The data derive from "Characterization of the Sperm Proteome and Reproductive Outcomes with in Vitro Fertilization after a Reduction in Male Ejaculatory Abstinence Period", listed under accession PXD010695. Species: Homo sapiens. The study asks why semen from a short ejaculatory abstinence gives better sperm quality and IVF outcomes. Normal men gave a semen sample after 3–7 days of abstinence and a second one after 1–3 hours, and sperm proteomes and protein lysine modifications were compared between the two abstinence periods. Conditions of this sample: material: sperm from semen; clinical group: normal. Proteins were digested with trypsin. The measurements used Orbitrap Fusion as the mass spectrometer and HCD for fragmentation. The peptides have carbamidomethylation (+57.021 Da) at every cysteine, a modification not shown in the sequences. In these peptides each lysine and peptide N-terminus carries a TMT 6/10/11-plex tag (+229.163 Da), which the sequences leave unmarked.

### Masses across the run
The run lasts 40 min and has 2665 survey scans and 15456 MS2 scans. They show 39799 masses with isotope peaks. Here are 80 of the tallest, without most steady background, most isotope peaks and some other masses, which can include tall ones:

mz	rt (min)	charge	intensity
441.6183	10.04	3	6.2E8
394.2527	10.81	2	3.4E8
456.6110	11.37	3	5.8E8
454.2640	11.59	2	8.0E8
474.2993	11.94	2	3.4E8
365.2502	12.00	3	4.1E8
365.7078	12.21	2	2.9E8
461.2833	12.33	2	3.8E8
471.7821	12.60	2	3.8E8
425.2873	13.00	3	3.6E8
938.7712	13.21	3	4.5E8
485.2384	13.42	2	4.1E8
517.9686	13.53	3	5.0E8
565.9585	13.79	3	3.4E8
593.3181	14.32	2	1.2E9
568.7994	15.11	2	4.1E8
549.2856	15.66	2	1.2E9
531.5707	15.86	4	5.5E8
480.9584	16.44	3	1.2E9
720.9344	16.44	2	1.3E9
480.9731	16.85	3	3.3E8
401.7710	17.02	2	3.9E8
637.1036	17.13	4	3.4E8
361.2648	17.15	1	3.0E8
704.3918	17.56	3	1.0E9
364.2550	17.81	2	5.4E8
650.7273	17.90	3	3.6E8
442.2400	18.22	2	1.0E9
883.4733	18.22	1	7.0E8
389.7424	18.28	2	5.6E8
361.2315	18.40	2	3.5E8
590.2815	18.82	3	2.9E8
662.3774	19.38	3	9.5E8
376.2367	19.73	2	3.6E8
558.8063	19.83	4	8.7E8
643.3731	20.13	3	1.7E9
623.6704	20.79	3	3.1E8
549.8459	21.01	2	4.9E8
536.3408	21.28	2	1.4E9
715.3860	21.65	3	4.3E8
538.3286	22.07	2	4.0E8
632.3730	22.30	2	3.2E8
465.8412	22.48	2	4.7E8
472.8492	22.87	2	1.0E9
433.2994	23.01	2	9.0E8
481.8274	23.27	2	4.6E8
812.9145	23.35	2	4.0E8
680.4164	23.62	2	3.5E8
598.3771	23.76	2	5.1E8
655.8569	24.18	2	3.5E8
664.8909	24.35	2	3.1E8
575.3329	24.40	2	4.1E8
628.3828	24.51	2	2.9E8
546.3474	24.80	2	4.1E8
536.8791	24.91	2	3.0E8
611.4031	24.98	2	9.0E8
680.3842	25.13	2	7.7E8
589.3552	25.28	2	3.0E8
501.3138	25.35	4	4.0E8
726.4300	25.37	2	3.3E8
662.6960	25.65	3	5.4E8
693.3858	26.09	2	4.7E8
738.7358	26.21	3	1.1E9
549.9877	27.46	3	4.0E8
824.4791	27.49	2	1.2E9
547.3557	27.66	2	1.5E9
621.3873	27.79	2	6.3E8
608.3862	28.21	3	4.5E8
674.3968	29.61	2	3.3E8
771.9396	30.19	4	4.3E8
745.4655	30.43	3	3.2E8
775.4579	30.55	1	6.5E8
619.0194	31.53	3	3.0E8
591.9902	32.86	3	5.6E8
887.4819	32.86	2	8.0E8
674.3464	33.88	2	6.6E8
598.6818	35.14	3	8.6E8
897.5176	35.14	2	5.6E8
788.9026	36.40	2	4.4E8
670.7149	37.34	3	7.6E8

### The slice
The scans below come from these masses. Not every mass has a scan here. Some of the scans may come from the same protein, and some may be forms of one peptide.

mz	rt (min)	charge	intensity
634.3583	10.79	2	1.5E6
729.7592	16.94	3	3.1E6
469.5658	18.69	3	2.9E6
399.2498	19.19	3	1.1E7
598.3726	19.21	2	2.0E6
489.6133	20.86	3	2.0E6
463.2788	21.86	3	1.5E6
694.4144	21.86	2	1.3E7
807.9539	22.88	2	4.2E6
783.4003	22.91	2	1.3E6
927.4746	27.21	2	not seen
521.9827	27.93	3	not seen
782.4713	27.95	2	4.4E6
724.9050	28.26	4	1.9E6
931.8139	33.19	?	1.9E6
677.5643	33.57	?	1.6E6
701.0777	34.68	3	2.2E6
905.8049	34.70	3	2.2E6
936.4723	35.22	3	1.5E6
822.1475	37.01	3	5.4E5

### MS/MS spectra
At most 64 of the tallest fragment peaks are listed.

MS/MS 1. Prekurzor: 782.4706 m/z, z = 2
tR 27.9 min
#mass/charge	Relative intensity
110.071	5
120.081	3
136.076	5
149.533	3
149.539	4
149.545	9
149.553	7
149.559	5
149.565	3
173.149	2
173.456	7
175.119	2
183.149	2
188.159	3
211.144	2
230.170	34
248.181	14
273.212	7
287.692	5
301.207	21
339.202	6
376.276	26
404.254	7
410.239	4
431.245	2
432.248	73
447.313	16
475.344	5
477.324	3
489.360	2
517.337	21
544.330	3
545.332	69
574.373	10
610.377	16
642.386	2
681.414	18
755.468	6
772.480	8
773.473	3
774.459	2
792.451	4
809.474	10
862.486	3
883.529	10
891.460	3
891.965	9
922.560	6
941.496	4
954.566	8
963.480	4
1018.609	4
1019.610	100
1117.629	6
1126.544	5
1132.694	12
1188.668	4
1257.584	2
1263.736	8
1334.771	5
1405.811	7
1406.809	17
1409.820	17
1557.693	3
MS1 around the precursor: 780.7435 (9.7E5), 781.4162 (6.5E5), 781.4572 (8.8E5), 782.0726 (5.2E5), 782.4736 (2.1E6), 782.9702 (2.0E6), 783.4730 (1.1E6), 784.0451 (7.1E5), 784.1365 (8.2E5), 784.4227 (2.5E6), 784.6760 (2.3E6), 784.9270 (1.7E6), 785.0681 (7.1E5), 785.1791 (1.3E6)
Best candidate: AMIPLQAYAK
P(correct): 0.99
Protein: Dynein axonemal heavy chain 1 (DNAH1, Q9P2D7)
Peak identities: 376.276 -> y1, 447.313 -> y2, 610.377 -> y3, 681.414 -> y4, 809.474 -> y5, 922.560 -> y6, 1019.610 -> y7, 1132.694 -> y8, 1263.736 -> y9, 301.207 -> b1, 432.248 -> b2, 545.332 -> b3, 642.386 -> b4, 755.468 -> b5, 883.529 -> b6, 954.566 -> b7, 1117.629 -> b8, 1188.668 -> b9, 792.451 -> y5-NH3, 273.212 -> a1, 404.254 -> a2, 517.337 -> a3, 773.473 -> parent-H2O(2+), 183.149 -> int(IP-CO), 211.144 -> int(IP), 339.202 -> int(PLQ), 410.239 -> int(PLQA), 136.076 -> imm(Y), 230.170 -> cleaved tag

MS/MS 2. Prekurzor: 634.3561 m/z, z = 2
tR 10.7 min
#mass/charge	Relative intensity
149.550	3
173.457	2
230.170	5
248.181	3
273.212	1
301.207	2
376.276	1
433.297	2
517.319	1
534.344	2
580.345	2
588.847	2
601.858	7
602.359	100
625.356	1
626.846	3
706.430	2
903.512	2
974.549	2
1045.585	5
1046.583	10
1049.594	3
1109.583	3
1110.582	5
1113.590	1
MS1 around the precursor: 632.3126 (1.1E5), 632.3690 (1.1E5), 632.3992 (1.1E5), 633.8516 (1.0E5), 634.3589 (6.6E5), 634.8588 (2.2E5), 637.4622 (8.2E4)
Best candidate: AGGM[Oxidation]ATTGK
P(correct): 0.90
Protein: Fructose-1,6-bisphosphatase 1 (FBP1, P09467)
Peak identities: 376.276 -> y1, 433.297 -> y2, 534.344 -> y3, 706.430 -> y5, 301.207 -> b1, 517.319 -> y3-NH3, 903.512 -> y8-CH4SO, 273.212 -> a1, 602.359 -> parent-CH4SO(2+), 625.356 -> parent-H2O(2+), 230.170 -> cleaved tag

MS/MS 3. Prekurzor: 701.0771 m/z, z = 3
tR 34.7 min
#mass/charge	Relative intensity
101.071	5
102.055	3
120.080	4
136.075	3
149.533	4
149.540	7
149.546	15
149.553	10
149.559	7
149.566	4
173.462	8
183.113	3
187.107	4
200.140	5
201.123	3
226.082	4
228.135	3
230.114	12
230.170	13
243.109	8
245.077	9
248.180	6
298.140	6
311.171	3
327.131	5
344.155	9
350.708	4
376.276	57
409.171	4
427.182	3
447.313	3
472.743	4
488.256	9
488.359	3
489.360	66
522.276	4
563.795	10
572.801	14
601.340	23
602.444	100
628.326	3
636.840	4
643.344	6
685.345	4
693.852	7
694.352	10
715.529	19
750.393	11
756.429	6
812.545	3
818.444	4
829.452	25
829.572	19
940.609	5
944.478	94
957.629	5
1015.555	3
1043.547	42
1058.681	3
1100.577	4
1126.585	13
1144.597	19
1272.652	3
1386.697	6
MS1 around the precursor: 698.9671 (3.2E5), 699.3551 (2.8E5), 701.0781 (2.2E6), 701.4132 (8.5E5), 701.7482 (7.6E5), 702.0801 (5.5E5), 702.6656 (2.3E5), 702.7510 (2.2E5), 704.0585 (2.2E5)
Best candidate: EEIVEDVTQNILLK
P(correct): 0.99
Protein: Dynein axonemal heavy chain 1 (DNAH1, Q9P2D7)
Peak identities: 376.276 -> y1, 489.360 -> y2, 602.444 -> y3, 715.529 -> y4, 829.572 -> y5, 957.629 -> y6, 1058.681 -> y7, 488.256 -> b2, 601.340 -> b3, 829.452 -> b5, 944.478 -> b6, 1043.547 -> b7, 1144.597 -> b8, 1272.652 -> b9, 1386.697 -> b10, 812.545 -> y5-NH3, 940.609 -> y6-NH3, 1126.585 -> b8-H2O, 1015.555 -> a7, 183.113 -> int(VT-H2O), 200.140 -> int(NI-CO), 201.123 -> int(VT), 228.135 -> int(NI), 230.114 -> int(TQ), 243.109 -> int(QN), 245.077 -> int(ED), 344.155 -> int(TQN), 101.071 -> imm(Q), 102.055 -> imm(E), 230.170 -> cleaved tag

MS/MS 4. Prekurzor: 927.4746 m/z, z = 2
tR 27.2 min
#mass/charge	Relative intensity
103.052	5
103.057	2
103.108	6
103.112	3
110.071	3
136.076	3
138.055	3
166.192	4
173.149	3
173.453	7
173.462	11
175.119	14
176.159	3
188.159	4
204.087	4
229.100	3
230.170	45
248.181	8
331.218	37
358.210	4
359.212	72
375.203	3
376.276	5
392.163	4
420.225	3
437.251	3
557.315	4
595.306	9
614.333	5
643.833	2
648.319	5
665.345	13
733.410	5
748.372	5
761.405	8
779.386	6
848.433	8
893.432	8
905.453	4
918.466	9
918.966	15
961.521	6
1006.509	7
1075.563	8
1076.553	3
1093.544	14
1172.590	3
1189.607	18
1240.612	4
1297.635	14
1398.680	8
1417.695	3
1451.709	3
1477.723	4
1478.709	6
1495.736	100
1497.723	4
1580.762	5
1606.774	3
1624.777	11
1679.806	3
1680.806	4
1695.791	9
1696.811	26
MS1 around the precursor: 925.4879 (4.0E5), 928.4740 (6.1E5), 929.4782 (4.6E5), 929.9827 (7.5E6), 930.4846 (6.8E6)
Best candidate: EPTGFSLNNPMYVR
P(correct): 0.99
Protein: Stabilizer of axonemal microtubules 4 (SAXO4, Q7Z5V6)
Peak identities: 175.119 -> y1, 437.251 -> y3, 665.345 -> y5, 779.386 -> y6, 893.432 -> y7, 1006.509 -> y8, 1093.544 -> y9, 1240.612 -> y10, 1297.635 -> y11, 1398.680 -> y12, 1495.736 -> y13, 748.372 -> y13(2+), 359.212 -> b1, 557.315 -> b3, 614.333 -> b4, 761.405 -> b5, 848.433 -> b6, 961.521 -> b7, 1075.563 -> b8, 1189.607 -> b9, 1417.695 -> b11, 1580.762 -> b12, 420.225 -> y3-NH3, 648.319 -> y5-NH3, 1477.723 -> y13-H2O, 1478.709 -> y13-NH3, 1172.590 -> b9-NH3, 331.218 -> a1, 733.410 -> a5, 918.466 -> parent-H2O(2+), 918.966 -> parent-NH3(2+), 229.100 -> int(PM), 392.163 -> int(PMY), 136.076 -> imm(Y), 230.170 -> cleaved tag

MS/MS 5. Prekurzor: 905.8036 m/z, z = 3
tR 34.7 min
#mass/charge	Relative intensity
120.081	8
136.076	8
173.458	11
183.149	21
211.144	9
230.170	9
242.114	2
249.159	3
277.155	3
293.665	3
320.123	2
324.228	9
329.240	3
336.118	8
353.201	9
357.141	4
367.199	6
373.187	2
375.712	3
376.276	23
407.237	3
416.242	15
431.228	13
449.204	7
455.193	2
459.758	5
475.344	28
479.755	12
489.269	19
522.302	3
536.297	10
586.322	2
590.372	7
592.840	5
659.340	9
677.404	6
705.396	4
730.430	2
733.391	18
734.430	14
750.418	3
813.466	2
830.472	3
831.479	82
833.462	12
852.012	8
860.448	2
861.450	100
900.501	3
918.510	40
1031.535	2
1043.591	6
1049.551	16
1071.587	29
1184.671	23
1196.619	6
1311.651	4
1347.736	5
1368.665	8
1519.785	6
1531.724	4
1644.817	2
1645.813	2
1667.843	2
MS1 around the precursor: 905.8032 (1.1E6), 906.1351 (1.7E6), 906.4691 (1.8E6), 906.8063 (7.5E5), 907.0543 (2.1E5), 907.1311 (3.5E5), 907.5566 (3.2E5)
Best candidate: VCPFQPILYGDFMSPGSDVK
P(correct): 0.99
Protein: Dynein axonemal heavy chain 1 (DNAH1, Q9P2D7)
Peak identities: 376.276 -> y1, 475.344 -> y2, 590.372 -> y3, 677.404 -> y4, 734.430 -> y5, 831.479 -> y6, 416.242 -> y6(2+), 918.510 -> y7, 459.758 -> y7(2+), 1049.551 -> y8, 1196.619 -> y9, 1311.651 -> y10, 1368.665 -> y11, 1531.724 -> y12, 1644.817 -> y13, 329.240 -> b1, 489.269 -> b2, 586.322 -> b3, 733.391 -> b4, 861.450 -> b5, 1071.587 -> b7, 1184.671 -> b8, 1347.736 -> b9, 1519.785 -> b11, 813.466 -> y6-H2O, 407.237 -> y6-H2O(2+), 900.501 -> y7-H2O, 1031.535 -> y8-H2O, 705.396 -> a4, 1043.591 -> a7, 183.149 -> int(PI-CO), 211.144 -> int(PI), 242.114 -> int(SPG), 249.159 -> int(LY-CO), 277.155 -> int(LY), 320.123 -> int(GDF), 324.228 -> int(PIL), 336.118 -> int(YGD), 357.141 -> int(PGSD), 373.187 -> int(PFQ), 449.204 -> int(LYGD), 659.340 -> int(PILYGD), 120.081 -> imm(F), 136.076 -> imm(Y), 230.170 -> cleaved tag, 1645.813 -> y13 13C

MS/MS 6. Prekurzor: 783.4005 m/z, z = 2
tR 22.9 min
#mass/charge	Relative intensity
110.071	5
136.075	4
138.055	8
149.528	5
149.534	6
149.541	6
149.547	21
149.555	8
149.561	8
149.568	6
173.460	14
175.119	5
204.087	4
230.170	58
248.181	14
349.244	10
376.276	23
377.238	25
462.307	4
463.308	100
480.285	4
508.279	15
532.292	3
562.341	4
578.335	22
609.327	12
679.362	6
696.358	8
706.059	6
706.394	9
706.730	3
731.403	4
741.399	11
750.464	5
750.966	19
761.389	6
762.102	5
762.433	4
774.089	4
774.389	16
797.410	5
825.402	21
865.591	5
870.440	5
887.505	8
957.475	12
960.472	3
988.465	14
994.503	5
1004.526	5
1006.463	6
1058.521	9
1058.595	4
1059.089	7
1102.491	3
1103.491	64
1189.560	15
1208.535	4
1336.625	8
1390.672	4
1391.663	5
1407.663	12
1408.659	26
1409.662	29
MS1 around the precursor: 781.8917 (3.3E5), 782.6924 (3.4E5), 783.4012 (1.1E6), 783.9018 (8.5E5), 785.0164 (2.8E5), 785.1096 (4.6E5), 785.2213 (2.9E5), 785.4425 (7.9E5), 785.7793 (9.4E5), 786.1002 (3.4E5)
Best candidate: FMTSEYN[Deamidated]SK
P(correct): 0.99
Protein: Stabilizer of axonemal microtubules 4 (SAXO4, Q7Z5V6)
Peak identities: 376.276 -> y1, 463.308 -> y2, 578.335 -> y3, 741.399 -> y4, 870.440 -> y5, 957.475 -> y6, 1058.521 -> y7, 1189.560 -> y8, 377.238 -> b1, 508.279 -> b2, 609.327 -> b3, 696.358 -> b4, 825.402 -> b5, 988.465 -> b6, 1103.491 -> b7, 349.244 -> a1, 480.285 -> a2, 797.410 -> a5, 960.472 -> a6, 774.389 -> parent-H2O(2+), 136.075 -> imm(Y), 230.170 -> cleaved tag

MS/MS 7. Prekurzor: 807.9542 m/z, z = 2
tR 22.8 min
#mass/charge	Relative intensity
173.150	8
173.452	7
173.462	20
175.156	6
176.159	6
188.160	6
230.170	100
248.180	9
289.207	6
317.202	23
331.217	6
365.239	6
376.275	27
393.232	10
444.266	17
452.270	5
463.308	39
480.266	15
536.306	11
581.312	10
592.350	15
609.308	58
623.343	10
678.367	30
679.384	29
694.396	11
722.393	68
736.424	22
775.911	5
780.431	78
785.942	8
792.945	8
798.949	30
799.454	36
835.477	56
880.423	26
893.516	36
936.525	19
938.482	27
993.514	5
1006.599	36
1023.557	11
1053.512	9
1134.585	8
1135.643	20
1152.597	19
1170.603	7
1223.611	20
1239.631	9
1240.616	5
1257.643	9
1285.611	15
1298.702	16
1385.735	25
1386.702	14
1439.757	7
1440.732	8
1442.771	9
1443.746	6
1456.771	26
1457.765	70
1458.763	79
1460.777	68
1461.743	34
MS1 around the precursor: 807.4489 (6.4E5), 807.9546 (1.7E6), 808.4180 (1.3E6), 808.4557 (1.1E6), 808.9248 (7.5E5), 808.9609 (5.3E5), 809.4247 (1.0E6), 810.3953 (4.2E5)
Best candidate: SYELITSESK
P(correct): 0.99
Protein: Dynein axonemal heavy chain 1 (DNAH1, Q9P2D7)
Peak identities: 376.275 -> y1, 463.308 -> y2, 592.350 -> y3, 679.384 -> y4, 780.431 -> y5, 893.516 -> y6, 1006.599 -> y7, 1135.643 -> y8, 1298.702 -> y9, 317.202 -> b1, 480.266 -> b2, 609.308 -> b3, 722.393 -> b4, 835.477 -> b5, 936.525 -> b6, 1023.557 -> b7, 1152.597 -> b8, 1239.631 -> b9, 1134.585 -> b8-H2O, 289.207 -> a1, 452.270 -> a2, 581.312 -> a3, 694.396 -> a4, 798.949 -> parent-H2O(2+), 230.170 -> cleaved tag, 799.454 -> parent-H2O(2+) 13C

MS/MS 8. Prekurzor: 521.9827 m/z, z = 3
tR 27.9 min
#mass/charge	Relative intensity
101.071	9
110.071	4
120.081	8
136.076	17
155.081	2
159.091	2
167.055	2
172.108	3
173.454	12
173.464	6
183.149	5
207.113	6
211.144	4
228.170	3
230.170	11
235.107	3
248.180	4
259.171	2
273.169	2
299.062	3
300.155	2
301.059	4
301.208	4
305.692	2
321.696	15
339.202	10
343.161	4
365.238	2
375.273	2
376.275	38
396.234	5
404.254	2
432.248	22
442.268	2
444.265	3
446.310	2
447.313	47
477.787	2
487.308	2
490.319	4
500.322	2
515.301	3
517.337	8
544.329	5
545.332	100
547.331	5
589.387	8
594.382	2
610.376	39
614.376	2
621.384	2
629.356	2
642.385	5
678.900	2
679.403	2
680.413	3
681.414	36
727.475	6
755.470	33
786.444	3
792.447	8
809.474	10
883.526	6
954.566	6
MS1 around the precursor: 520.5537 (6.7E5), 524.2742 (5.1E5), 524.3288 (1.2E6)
Same neutral mass as scan 1, in a different charge state and at about the same time. Recurring here: scan 1's b5, b6, b7, y1, y2, y3, y4 and y5.
Best candidate: AMIPLQAYAK
P(correct): 0.99
Protein: Dynein axonemal heavy chain 1 (DNAH1, Q9P2D7)
Peak identities: 376.275 -> y1, 447.313 -> y2, 610.376 -> y3, 305.692 -> y3(2+), 681.414 -> y4, 809.474 -> y5, 301.208 -> b1, 432.248 -> b2, 545.332 -> b3, 642.385 -> b4, 755.470 -> b5, 883.526 -> b6, 954.566 -> b7, 792.447 -> y5-NH3, 404.254 -> a2, 517.337 -> a3, 727.475 -> a5, 183.149 -> int(IP-CO), 207.113 -> int(AY-CO), 211.144 -> int(IP), 235.107 -> int(AY), 339.202 -> int(PLQ), 101.071 -> imm(Q), 136.076 -> imm(Y), 230.170 -> cleaved tag

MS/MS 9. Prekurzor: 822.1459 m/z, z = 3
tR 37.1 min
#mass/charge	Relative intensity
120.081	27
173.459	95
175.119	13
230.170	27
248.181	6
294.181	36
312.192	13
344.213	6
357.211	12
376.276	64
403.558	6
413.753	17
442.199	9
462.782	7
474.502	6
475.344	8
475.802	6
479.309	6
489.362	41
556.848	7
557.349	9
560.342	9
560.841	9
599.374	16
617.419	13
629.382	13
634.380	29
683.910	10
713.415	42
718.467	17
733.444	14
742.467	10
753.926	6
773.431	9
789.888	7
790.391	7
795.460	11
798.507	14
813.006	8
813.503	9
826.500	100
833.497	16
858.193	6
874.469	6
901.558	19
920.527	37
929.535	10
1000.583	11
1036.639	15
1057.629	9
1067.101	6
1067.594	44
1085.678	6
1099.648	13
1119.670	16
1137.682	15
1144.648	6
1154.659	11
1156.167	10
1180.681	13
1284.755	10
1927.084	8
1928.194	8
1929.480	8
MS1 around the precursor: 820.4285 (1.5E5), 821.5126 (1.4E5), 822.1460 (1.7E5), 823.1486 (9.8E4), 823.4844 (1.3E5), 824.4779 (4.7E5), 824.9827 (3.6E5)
Best candidate: AGLQNLPITFLFSDTQIK
P(correct): 0.99
Protein: Dynein axonemal heavy chain 1 (DNAH1, Q9P2D7)
Peak identities: 376.276 -> y1, 489.362 -> y2, 617.419 -> y3, 718.467 -> y4, 833.497 -> y5, 920.527 -> y6, 1067.594 -> y7, 1180.681 -> y8, 599.374 -> b4, 713.415 -> b5, 826.500 -> b6, 1036.639 -> b8, 1137.682 -> b9, 1284.755 -> b10, 1119.670 -> b9-H2O, 798.507 -> a6, 294.181 -> int(PIT-H2O), 312.192 -> int(PIT), 120.081 -> imm(F), 230.170 -> cleaved tag

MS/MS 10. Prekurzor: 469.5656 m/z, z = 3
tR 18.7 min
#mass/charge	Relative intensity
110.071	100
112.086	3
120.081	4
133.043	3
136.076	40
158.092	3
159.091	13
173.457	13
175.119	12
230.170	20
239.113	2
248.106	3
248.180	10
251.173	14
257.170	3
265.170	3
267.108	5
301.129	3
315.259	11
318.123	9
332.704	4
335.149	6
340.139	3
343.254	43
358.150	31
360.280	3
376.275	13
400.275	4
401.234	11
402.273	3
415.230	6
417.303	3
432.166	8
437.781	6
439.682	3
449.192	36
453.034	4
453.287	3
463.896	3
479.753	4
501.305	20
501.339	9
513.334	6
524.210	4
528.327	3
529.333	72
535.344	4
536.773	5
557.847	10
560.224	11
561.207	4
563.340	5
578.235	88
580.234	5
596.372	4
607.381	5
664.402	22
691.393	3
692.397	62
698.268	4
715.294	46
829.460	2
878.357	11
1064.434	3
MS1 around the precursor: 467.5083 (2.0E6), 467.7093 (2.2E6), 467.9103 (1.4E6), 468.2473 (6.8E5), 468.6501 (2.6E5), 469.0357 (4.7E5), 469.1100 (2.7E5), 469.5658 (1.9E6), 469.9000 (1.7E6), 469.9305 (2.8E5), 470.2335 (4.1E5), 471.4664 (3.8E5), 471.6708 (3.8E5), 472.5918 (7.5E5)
Best candidate: LWYHENCR
P(correct): 0.99
Protein: Dynein axonemal heavy chain 1 (DNAH1, Q9P2D7)
Peak identities: 175.119 -> y1, 335.149 -> y2, 449.192 -> y3, 578.235 -> y4, 715.294 -> y5, 358.150 -> y5(2+), 878.357 -> y6, 439.682 -> y6(2+), 1064.434 -> y7, 343.254 -> b1, 529.333 -> b2, 692.397 -> b3, 829.460 -> b4, 415.230 -> b4(2+), 479.753 -> b5(2+), 536.773 -> b6(2+), 158.092 -> y1-NH3, 318.123 -> y2-NH3, 432.166 -> y3-NH3, 560.224 -> y4-H2O, 561.207 -> y4-NH3, 698.268 -> y5-NH3, 524.210 -> y7-NH3(2+), 315.259 -> a1, 501.339 -> a2, 664.402 -> a3, 463.896 -> parent-NH3(3+), 239.113 -> int(HE-CO), 267.108 -> int(HE), 301.129 -> int(YH), 110.071 -> imm(H), 112.086 -> imm(R-NH3), 133.043 -> imm(C(cam)), 136.076 -> imm(Y), 159.091 -> imm(W), 230.170 -> cleaved tag

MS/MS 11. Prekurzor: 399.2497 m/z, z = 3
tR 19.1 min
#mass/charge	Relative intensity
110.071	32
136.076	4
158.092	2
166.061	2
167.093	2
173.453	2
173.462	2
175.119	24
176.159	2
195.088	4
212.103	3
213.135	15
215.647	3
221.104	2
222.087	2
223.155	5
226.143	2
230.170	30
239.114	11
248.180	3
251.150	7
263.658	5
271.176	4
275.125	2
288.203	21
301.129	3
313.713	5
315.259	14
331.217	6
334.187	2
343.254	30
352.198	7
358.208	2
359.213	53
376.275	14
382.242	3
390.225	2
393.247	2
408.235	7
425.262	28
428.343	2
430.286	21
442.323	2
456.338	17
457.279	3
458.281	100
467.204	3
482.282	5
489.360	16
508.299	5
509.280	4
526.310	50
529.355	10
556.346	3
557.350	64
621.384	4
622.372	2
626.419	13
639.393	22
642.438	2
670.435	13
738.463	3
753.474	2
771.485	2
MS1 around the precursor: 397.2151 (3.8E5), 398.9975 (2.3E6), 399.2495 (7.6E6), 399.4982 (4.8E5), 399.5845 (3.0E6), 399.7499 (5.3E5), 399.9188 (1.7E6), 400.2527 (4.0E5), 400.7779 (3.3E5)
Best candidate: EVVLTHLR
P(correct): 0.99
Protein: Dynein axonemal heavy chain 1 (DNAH1, Q9P2D7)
Peak identities: 175.119 -> y1, 288.203 -> y2, 425.262 -> y3, 213.135 -> y3(2+), 526.310 -> y4, 263.658 -> y4(2+), 639.393 -> y5, 738.463 -> y6, 359.213 -> b1, 458.281 -> b2, 557.350 -> b3, 670.435 -> b4, 771.485 -> b5, 158.092 -> y1-NH3, 271.176 -> y2-NH3, 408.235 -> y3-NH3, 508.299 -> y4-H2O, 509.280 -> y4-NH3, 621.384 -> y5-H2O, 622.372 -> y5-NH3, 753.474 -> b5-H2O, 331.217 -> a1, 430.286 -> a2, 529.355 -> a3, 642.438 -> a4, 393.247 -> parent-H2O(3+), 221.104 -> int(TH-H2O), 223.155 -> int(HL-CO), 239.114 -> int(TH), 251.150 -> int(HL), 334.187 -> int(LTH-H2O), 352.198 -> int(LTH), 110.071 -> imm(H), 230.170 -> cleaved tag

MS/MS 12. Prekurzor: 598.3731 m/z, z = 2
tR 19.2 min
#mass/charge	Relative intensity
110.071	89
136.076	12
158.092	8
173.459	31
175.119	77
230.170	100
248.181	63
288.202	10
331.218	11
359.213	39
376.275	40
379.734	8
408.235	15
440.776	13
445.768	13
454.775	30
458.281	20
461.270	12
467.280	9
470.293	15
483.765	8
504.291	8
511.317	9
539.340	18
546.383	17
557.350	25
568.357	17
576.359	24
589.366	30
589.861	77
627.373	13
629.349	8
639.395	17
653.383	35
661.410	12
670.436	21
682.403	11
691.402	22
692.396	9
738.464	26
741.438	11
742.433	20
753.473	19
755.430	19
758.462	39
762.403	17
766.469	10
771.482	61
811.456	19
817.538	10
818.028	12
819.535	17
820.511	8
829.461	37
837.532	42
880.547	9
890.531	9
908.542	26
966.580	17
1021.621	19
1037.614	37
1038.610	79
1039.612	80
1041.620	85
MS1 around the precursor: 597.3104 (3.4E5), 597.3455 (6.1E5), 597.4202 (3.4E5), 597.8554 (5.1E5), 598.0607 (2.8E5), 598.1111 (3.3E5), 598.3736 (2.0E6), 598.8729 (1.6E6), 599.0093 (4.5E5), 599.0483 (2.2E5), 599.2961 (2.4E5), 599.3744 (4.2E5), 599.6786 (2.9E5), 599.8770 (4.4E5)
Same neutral mass as scan 11, in a different charge state and at about the same time. Recurring here: that scan's b2, b3, b4, b5, y1, y2, y5 and y6.
Best candidate: EVVLTHLR
P(correct): 0.99
Protein: Dynein axonemal heavy chain 1 (DNAH1, Q9P2D7)
Peak identities: 175.119 -> y1, 288.202 -> y2, 639.395 -> y5, 738.464 -> y6, 837.532 -> y7, 359.213 -> b1, 458.281 -> b2, 557.350 -> b3, 670.436 -> b4, 771.482 -> b5, 908.542 -> b6, 454.775 -> b6(2+), 1021.621 -> b7, 511.317 -> b7(2+), 158.092 -> y1-NH3, 408.235 -> y3-NH3, 820.511 -> y7-NH3, 539.340 -> b3-H2O, 753.473 -> b5-H2O, 890.531 -> b6-H2O, 445.768 -> b6-H2O(2+), 331.218 -> a1, 880.547 -> a6, 589.366 -> parent-H2O(2+), 589.861 -> parent-NH3(2+), 110.071 -> imm(H), 230.170 -> cleaved tag

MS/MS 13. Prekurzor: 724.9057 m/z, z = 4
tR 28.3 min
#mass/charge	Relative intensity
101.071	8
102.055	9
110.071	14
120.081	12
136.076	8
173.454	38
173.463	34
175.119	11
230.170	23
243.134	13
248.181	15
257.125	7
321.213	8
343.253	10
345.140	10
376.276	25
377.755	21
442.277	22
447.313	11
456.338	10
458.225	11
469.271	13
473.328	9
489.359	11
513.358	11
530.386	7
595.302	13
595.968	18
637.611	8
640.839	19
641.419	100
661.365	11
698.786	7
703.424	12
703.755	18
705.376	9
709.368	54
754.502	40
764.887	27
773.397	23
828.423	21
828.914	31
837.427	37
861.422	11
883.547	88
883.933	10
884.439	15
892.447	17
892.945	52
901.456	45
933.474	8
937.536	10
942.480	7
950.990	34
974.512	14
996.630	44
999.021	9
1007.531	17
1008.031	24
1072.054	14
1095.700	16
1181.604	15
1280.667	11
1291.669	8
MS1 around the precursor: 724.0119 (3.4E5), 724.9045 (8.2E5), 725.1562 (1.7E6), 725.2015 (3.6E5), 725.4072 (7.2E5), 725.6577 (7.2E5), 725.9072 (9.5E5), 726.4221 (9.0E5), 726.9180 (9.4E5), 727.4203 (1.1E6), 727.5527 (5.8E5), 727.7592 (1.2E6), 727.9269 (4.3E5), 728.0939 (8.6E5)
Best candidate: ILGQIELVQQQHVEDEEKFR
P(correct): 0.99
Protein: Dynein axonemal heavy chain 1 (DNAH1, Q9P2D7)
Peak identities: 175.119 -> y1, 937.536 -> y5, 469.271 -> y5(2+), 1181.604 -> y7, 1280.667 -> y8, 640.839 -> y8(2+), 709.368 -> y9(2+), 773.397 -> y10(2+), 837.427 -> y11(2+), 901.456 -> y12(2+), 950.990 -> y13(2+), 1007.531 -> y14(2+), 1072.054 -> y15(2+), 343.253 -> b1, 456.338 -> b2, 513.358 -> b3, 641.419 -> b4, 754.502 -> b5, 883.547 -> b6, 996.630 -> b7, 1095.700 -> b8, 764.887 -> y10-NH3(2+), 828.423 -> y11-H2O(2+), 828.914 -> y11-NH3(2+), 892.447 -> y12-H2O(2+), 892.945 -> y12-NH3(2+), 942.480 -> y13-NH3(2+), 999.021 -> y14-NH3(2+), 243.134 -> int(IE), 257.125 -> int(QQ), 101.071 -> imm(Q), 102.055 -> imm(E), 110.071 -> imm(H), 120.081 -> imm(F), 230.170 -> cleaved tag, 1008.031 -> y14(2+) 13C

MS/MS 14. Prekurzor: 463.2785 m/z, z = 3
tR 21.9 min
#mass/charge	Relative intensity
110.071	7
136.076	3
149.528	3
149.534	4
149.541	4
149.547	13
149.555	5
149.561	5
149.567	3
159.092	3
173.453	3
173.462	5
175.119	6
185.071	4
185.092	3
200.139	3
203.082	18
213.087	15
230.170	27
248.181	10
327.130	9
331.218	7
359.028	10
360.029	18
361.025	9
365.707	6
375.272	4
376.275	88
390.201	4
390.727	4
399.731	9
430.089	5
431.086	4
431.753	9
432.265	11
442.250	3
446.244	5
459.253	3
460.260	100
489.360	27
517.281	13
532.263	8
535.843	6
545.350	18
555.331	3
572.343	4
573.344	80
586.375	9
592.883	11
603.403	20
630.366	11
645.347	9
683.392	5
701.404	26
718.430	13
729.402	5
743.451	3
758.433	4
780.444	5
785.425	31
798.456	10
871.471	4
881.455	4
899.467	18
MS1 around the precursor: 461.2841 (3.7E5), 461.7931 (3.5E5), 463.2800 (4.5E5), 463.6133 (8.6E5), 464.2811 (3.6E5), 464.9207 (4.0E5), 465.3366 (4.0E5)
Best candidate: TELPDNLK
P(correct): 0.99
Protein: Dynein axonemal heavy chain 1 (DNAH1, Q9P2D7) (or a close relative)
Peak identities: 376.275 -> y1, 489.360 -> y2, 603.403 -> y3, 718.430 -> y4, 331.218 -> b1, 460.260 -> b2, 573.344 -> b3, 785.425 -> b5, 899.467 -> b6, 586.375 -> y3-NH3, 701.404 -> y4-NH3, 798.456 -> y5-NH3, 399.731 -> y5-NH3(2+), 442.250 -> b2-H2O, 555.331 -> b3-H2O, 881.455 -> b6-H2O, 432.265 -> a2, 545.350 -> a3, 871.471 -> a6, 185.092 -> int(PD-CO), 213.087 -> int(PD), 327.130 -> int(PDN), 230.170 -> cleaved tag

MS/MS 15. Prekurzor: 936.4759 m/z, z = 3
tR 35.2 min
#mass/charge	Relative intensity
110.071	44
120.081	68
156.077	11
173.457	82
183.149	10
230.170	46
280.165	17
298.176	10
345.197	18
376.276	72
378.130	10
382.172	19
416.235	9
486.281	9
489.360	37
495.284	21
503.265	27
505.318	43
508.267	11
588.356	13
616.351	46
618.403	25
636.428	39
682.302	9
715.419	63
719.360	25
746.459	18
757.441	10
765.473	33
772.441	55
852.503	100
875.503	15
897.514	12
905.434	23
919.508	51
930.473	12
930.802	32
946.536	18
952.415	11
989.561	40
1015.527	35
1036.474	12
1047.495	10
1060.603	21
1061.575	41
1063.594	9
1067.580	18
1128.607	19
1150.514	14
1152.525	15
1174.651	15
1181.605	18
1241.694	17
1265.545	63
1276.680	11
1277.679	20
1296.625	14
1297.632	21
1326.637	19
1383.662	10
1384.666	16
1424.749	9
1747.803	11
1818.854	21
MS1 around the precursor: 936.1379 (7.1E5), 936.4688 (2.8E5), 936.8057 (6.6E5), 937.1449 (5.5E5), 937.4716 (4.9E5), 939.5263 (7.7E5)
Best candidate: WSESWMNDPLSAIDAEQLEK
P(correct): 0.90
Protein: Dynein axonemal heavy chain 1 (DNAH1, Q9P2D7)
Peak identities: 376.276 -> y1, 505.318 -> y2, 618.403 -> y3, 746.459 -> y4, 875.503 -> y5, 946.536 -> y6, 1061.575 -> y7, 1174.651 -> y8, 719.360 -> b4, 905.434 -> b5, 1036.474 -> b6, 1150.514 -> b7, 1265.545 -> b8, 930.473 -> parent-H2O(3+), 930.802 -> parent-NH3(3+), 280.165 -> int(PLS-H2O), 298.176 -> int(PLS), 230.170 -> cleaved tag
Another precursor seems to contribute: DASIVGFFDDSFSEAHSEFLK/3 at m/z 936.14, with 416.235 -> b2, 489.360 -> y2, 503.265 -> b3, 616.351 -> b4, 636.428 -> y3, 715.419 -> b5, 765.473 -> y4, 772.441 -> b6, 852.503 -> y5, 919.508 -> b7, 989.561 -> y6, 1060.603 -> y7, 1181.605 -> b9, 1276.680 -> y9, 1296.625 -> b10, 1383.662 -> b11

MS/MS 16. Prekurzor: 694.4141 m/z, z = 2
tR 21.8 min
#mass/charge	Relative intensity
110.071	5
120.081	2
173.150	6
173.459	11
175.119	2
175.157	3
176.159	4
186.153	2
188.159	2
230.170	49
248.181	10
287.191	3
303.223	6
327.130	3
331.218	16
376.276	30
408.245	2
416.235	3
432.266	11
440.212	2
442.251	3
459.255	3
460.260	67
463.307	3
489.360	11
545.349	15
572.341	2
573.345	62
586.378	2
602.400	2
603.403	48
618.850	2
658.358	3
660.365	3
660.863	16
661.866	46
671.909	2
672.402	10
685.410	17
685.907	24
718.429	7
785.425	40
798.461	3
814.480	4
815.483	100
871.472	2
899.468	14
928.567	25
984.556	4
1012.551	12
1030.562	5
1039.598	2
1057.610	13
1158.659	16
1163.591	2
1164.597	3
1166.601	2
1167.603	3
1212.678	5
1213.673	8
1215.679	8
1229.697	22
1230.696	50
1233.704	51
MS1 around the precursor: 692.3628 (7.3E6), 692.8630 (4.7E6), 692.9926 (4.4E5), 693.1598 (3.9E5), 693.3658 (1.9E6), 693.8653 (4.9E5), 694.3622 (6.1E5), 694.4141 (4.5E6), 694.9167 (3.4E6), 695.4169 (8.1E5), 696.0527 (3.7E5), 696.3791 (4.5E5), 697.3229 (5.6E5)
Same neutral mass as scan 14, in a different charge state and at about the same time. Recurring here: scan 14's b2, b3, b5, b6, y1, y2, y3 and y4.
Best candidate: TELPDNLK
P(correct): 0.99
Protein: Dynein axonemal heavy chain 1 (DNAH1, Q9P2D7) (or a close relative)
Peak identities: 376.276 -> y1, 489.360 -> y2, 603.403 -> y3, 718.429 -> y4, 815.483 -> y5, 408.245 -> y5(2+), 928.567 -> y6, 1057.610 -> y7, 331.218 -> b1, 460.260 -> b2, 573.345 -> b3, 785.425 -> b5, 899.468 -> b6, 1012.551 -> b7, 586.378 -> y3-NH3, 798.461 -> y5-NH3, 1039.598 -> y7-H2O, 442.251 -> b2-H2O, 303.223 -> a1, 432.266 -> a2, 545.349 -> a3, 871.472 -> a6, 984.556 -> a7, 685.410 -> parent-H2O(2+), 685.907 -> parent-NH3(2+), 327.130 -> int(PDN), 440.212 -> int(LPDN), 230.170 -> cleaved tag

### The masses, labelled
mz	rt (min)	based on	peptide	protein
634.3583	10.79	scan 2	AGGM[Oxidation]ATTGK	FBP1
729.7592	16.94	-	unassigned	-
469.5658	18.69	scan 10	LWYHENCR	DNAH1
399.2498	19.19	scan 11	EVVLTHLR	DNAH1
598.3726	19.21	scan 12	EVVLTHLR	DNAH1
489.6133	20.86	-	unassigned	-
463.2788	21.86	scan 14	TELPDNLK	DNAH1 (or a close relative)
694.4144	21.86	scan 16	TELPDNLK	DNAH1 (or a close relative)
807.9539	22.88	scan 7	SYELITSESK	DNAH1
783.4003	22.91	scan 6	FMTSEYN[Deamidated]SK	SAXO4
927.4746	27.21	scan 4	EPTGFSLNNPMYVR	SAXO4
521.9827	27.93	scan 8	AMIPLQAYAK	DNAH1
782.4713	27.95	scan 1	AMIPLQAYAK	DNAH1
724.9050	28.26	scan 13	ILGQIELVQQQHVEDEEKFR	DNAH1
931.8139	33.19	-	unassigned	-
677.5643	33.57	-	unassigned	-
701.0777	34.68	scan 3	EEIVEDVTQNILLK	DNAH1
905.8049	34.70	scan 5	VCPFQPILYGDFMSPGSDVK	DNAH1
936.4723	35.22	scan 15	WSESWMNDPLSAIDAEQLEK	DNAH1
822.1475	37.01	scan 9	AGLQNLPITFLFSDTQIK	DNAH1

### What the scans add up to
- Scans 1, 3, 5, 7, 8, 9, 10, 11, 12, 13, 14, 15 and 16: 10 peptides of Dynein axonemal heavy chain 1 (DNAH1, Q9P2D7). These scans cover residues 740-749, 781-788, 920-939, 1036-1055, 1691-1698, 2467-2474, 2507-2536, 2632-2649 and 3985-3998 of its 4265 residues. 1 of the peptides could also come from a close relative.
- Scans 4 and 6: 2 peptides of Stabilizer of axonemal microtubules 4 (SAXO4, Q7Z5V6). These scans cover residues 174-182 and 317-330 of its 425 residues.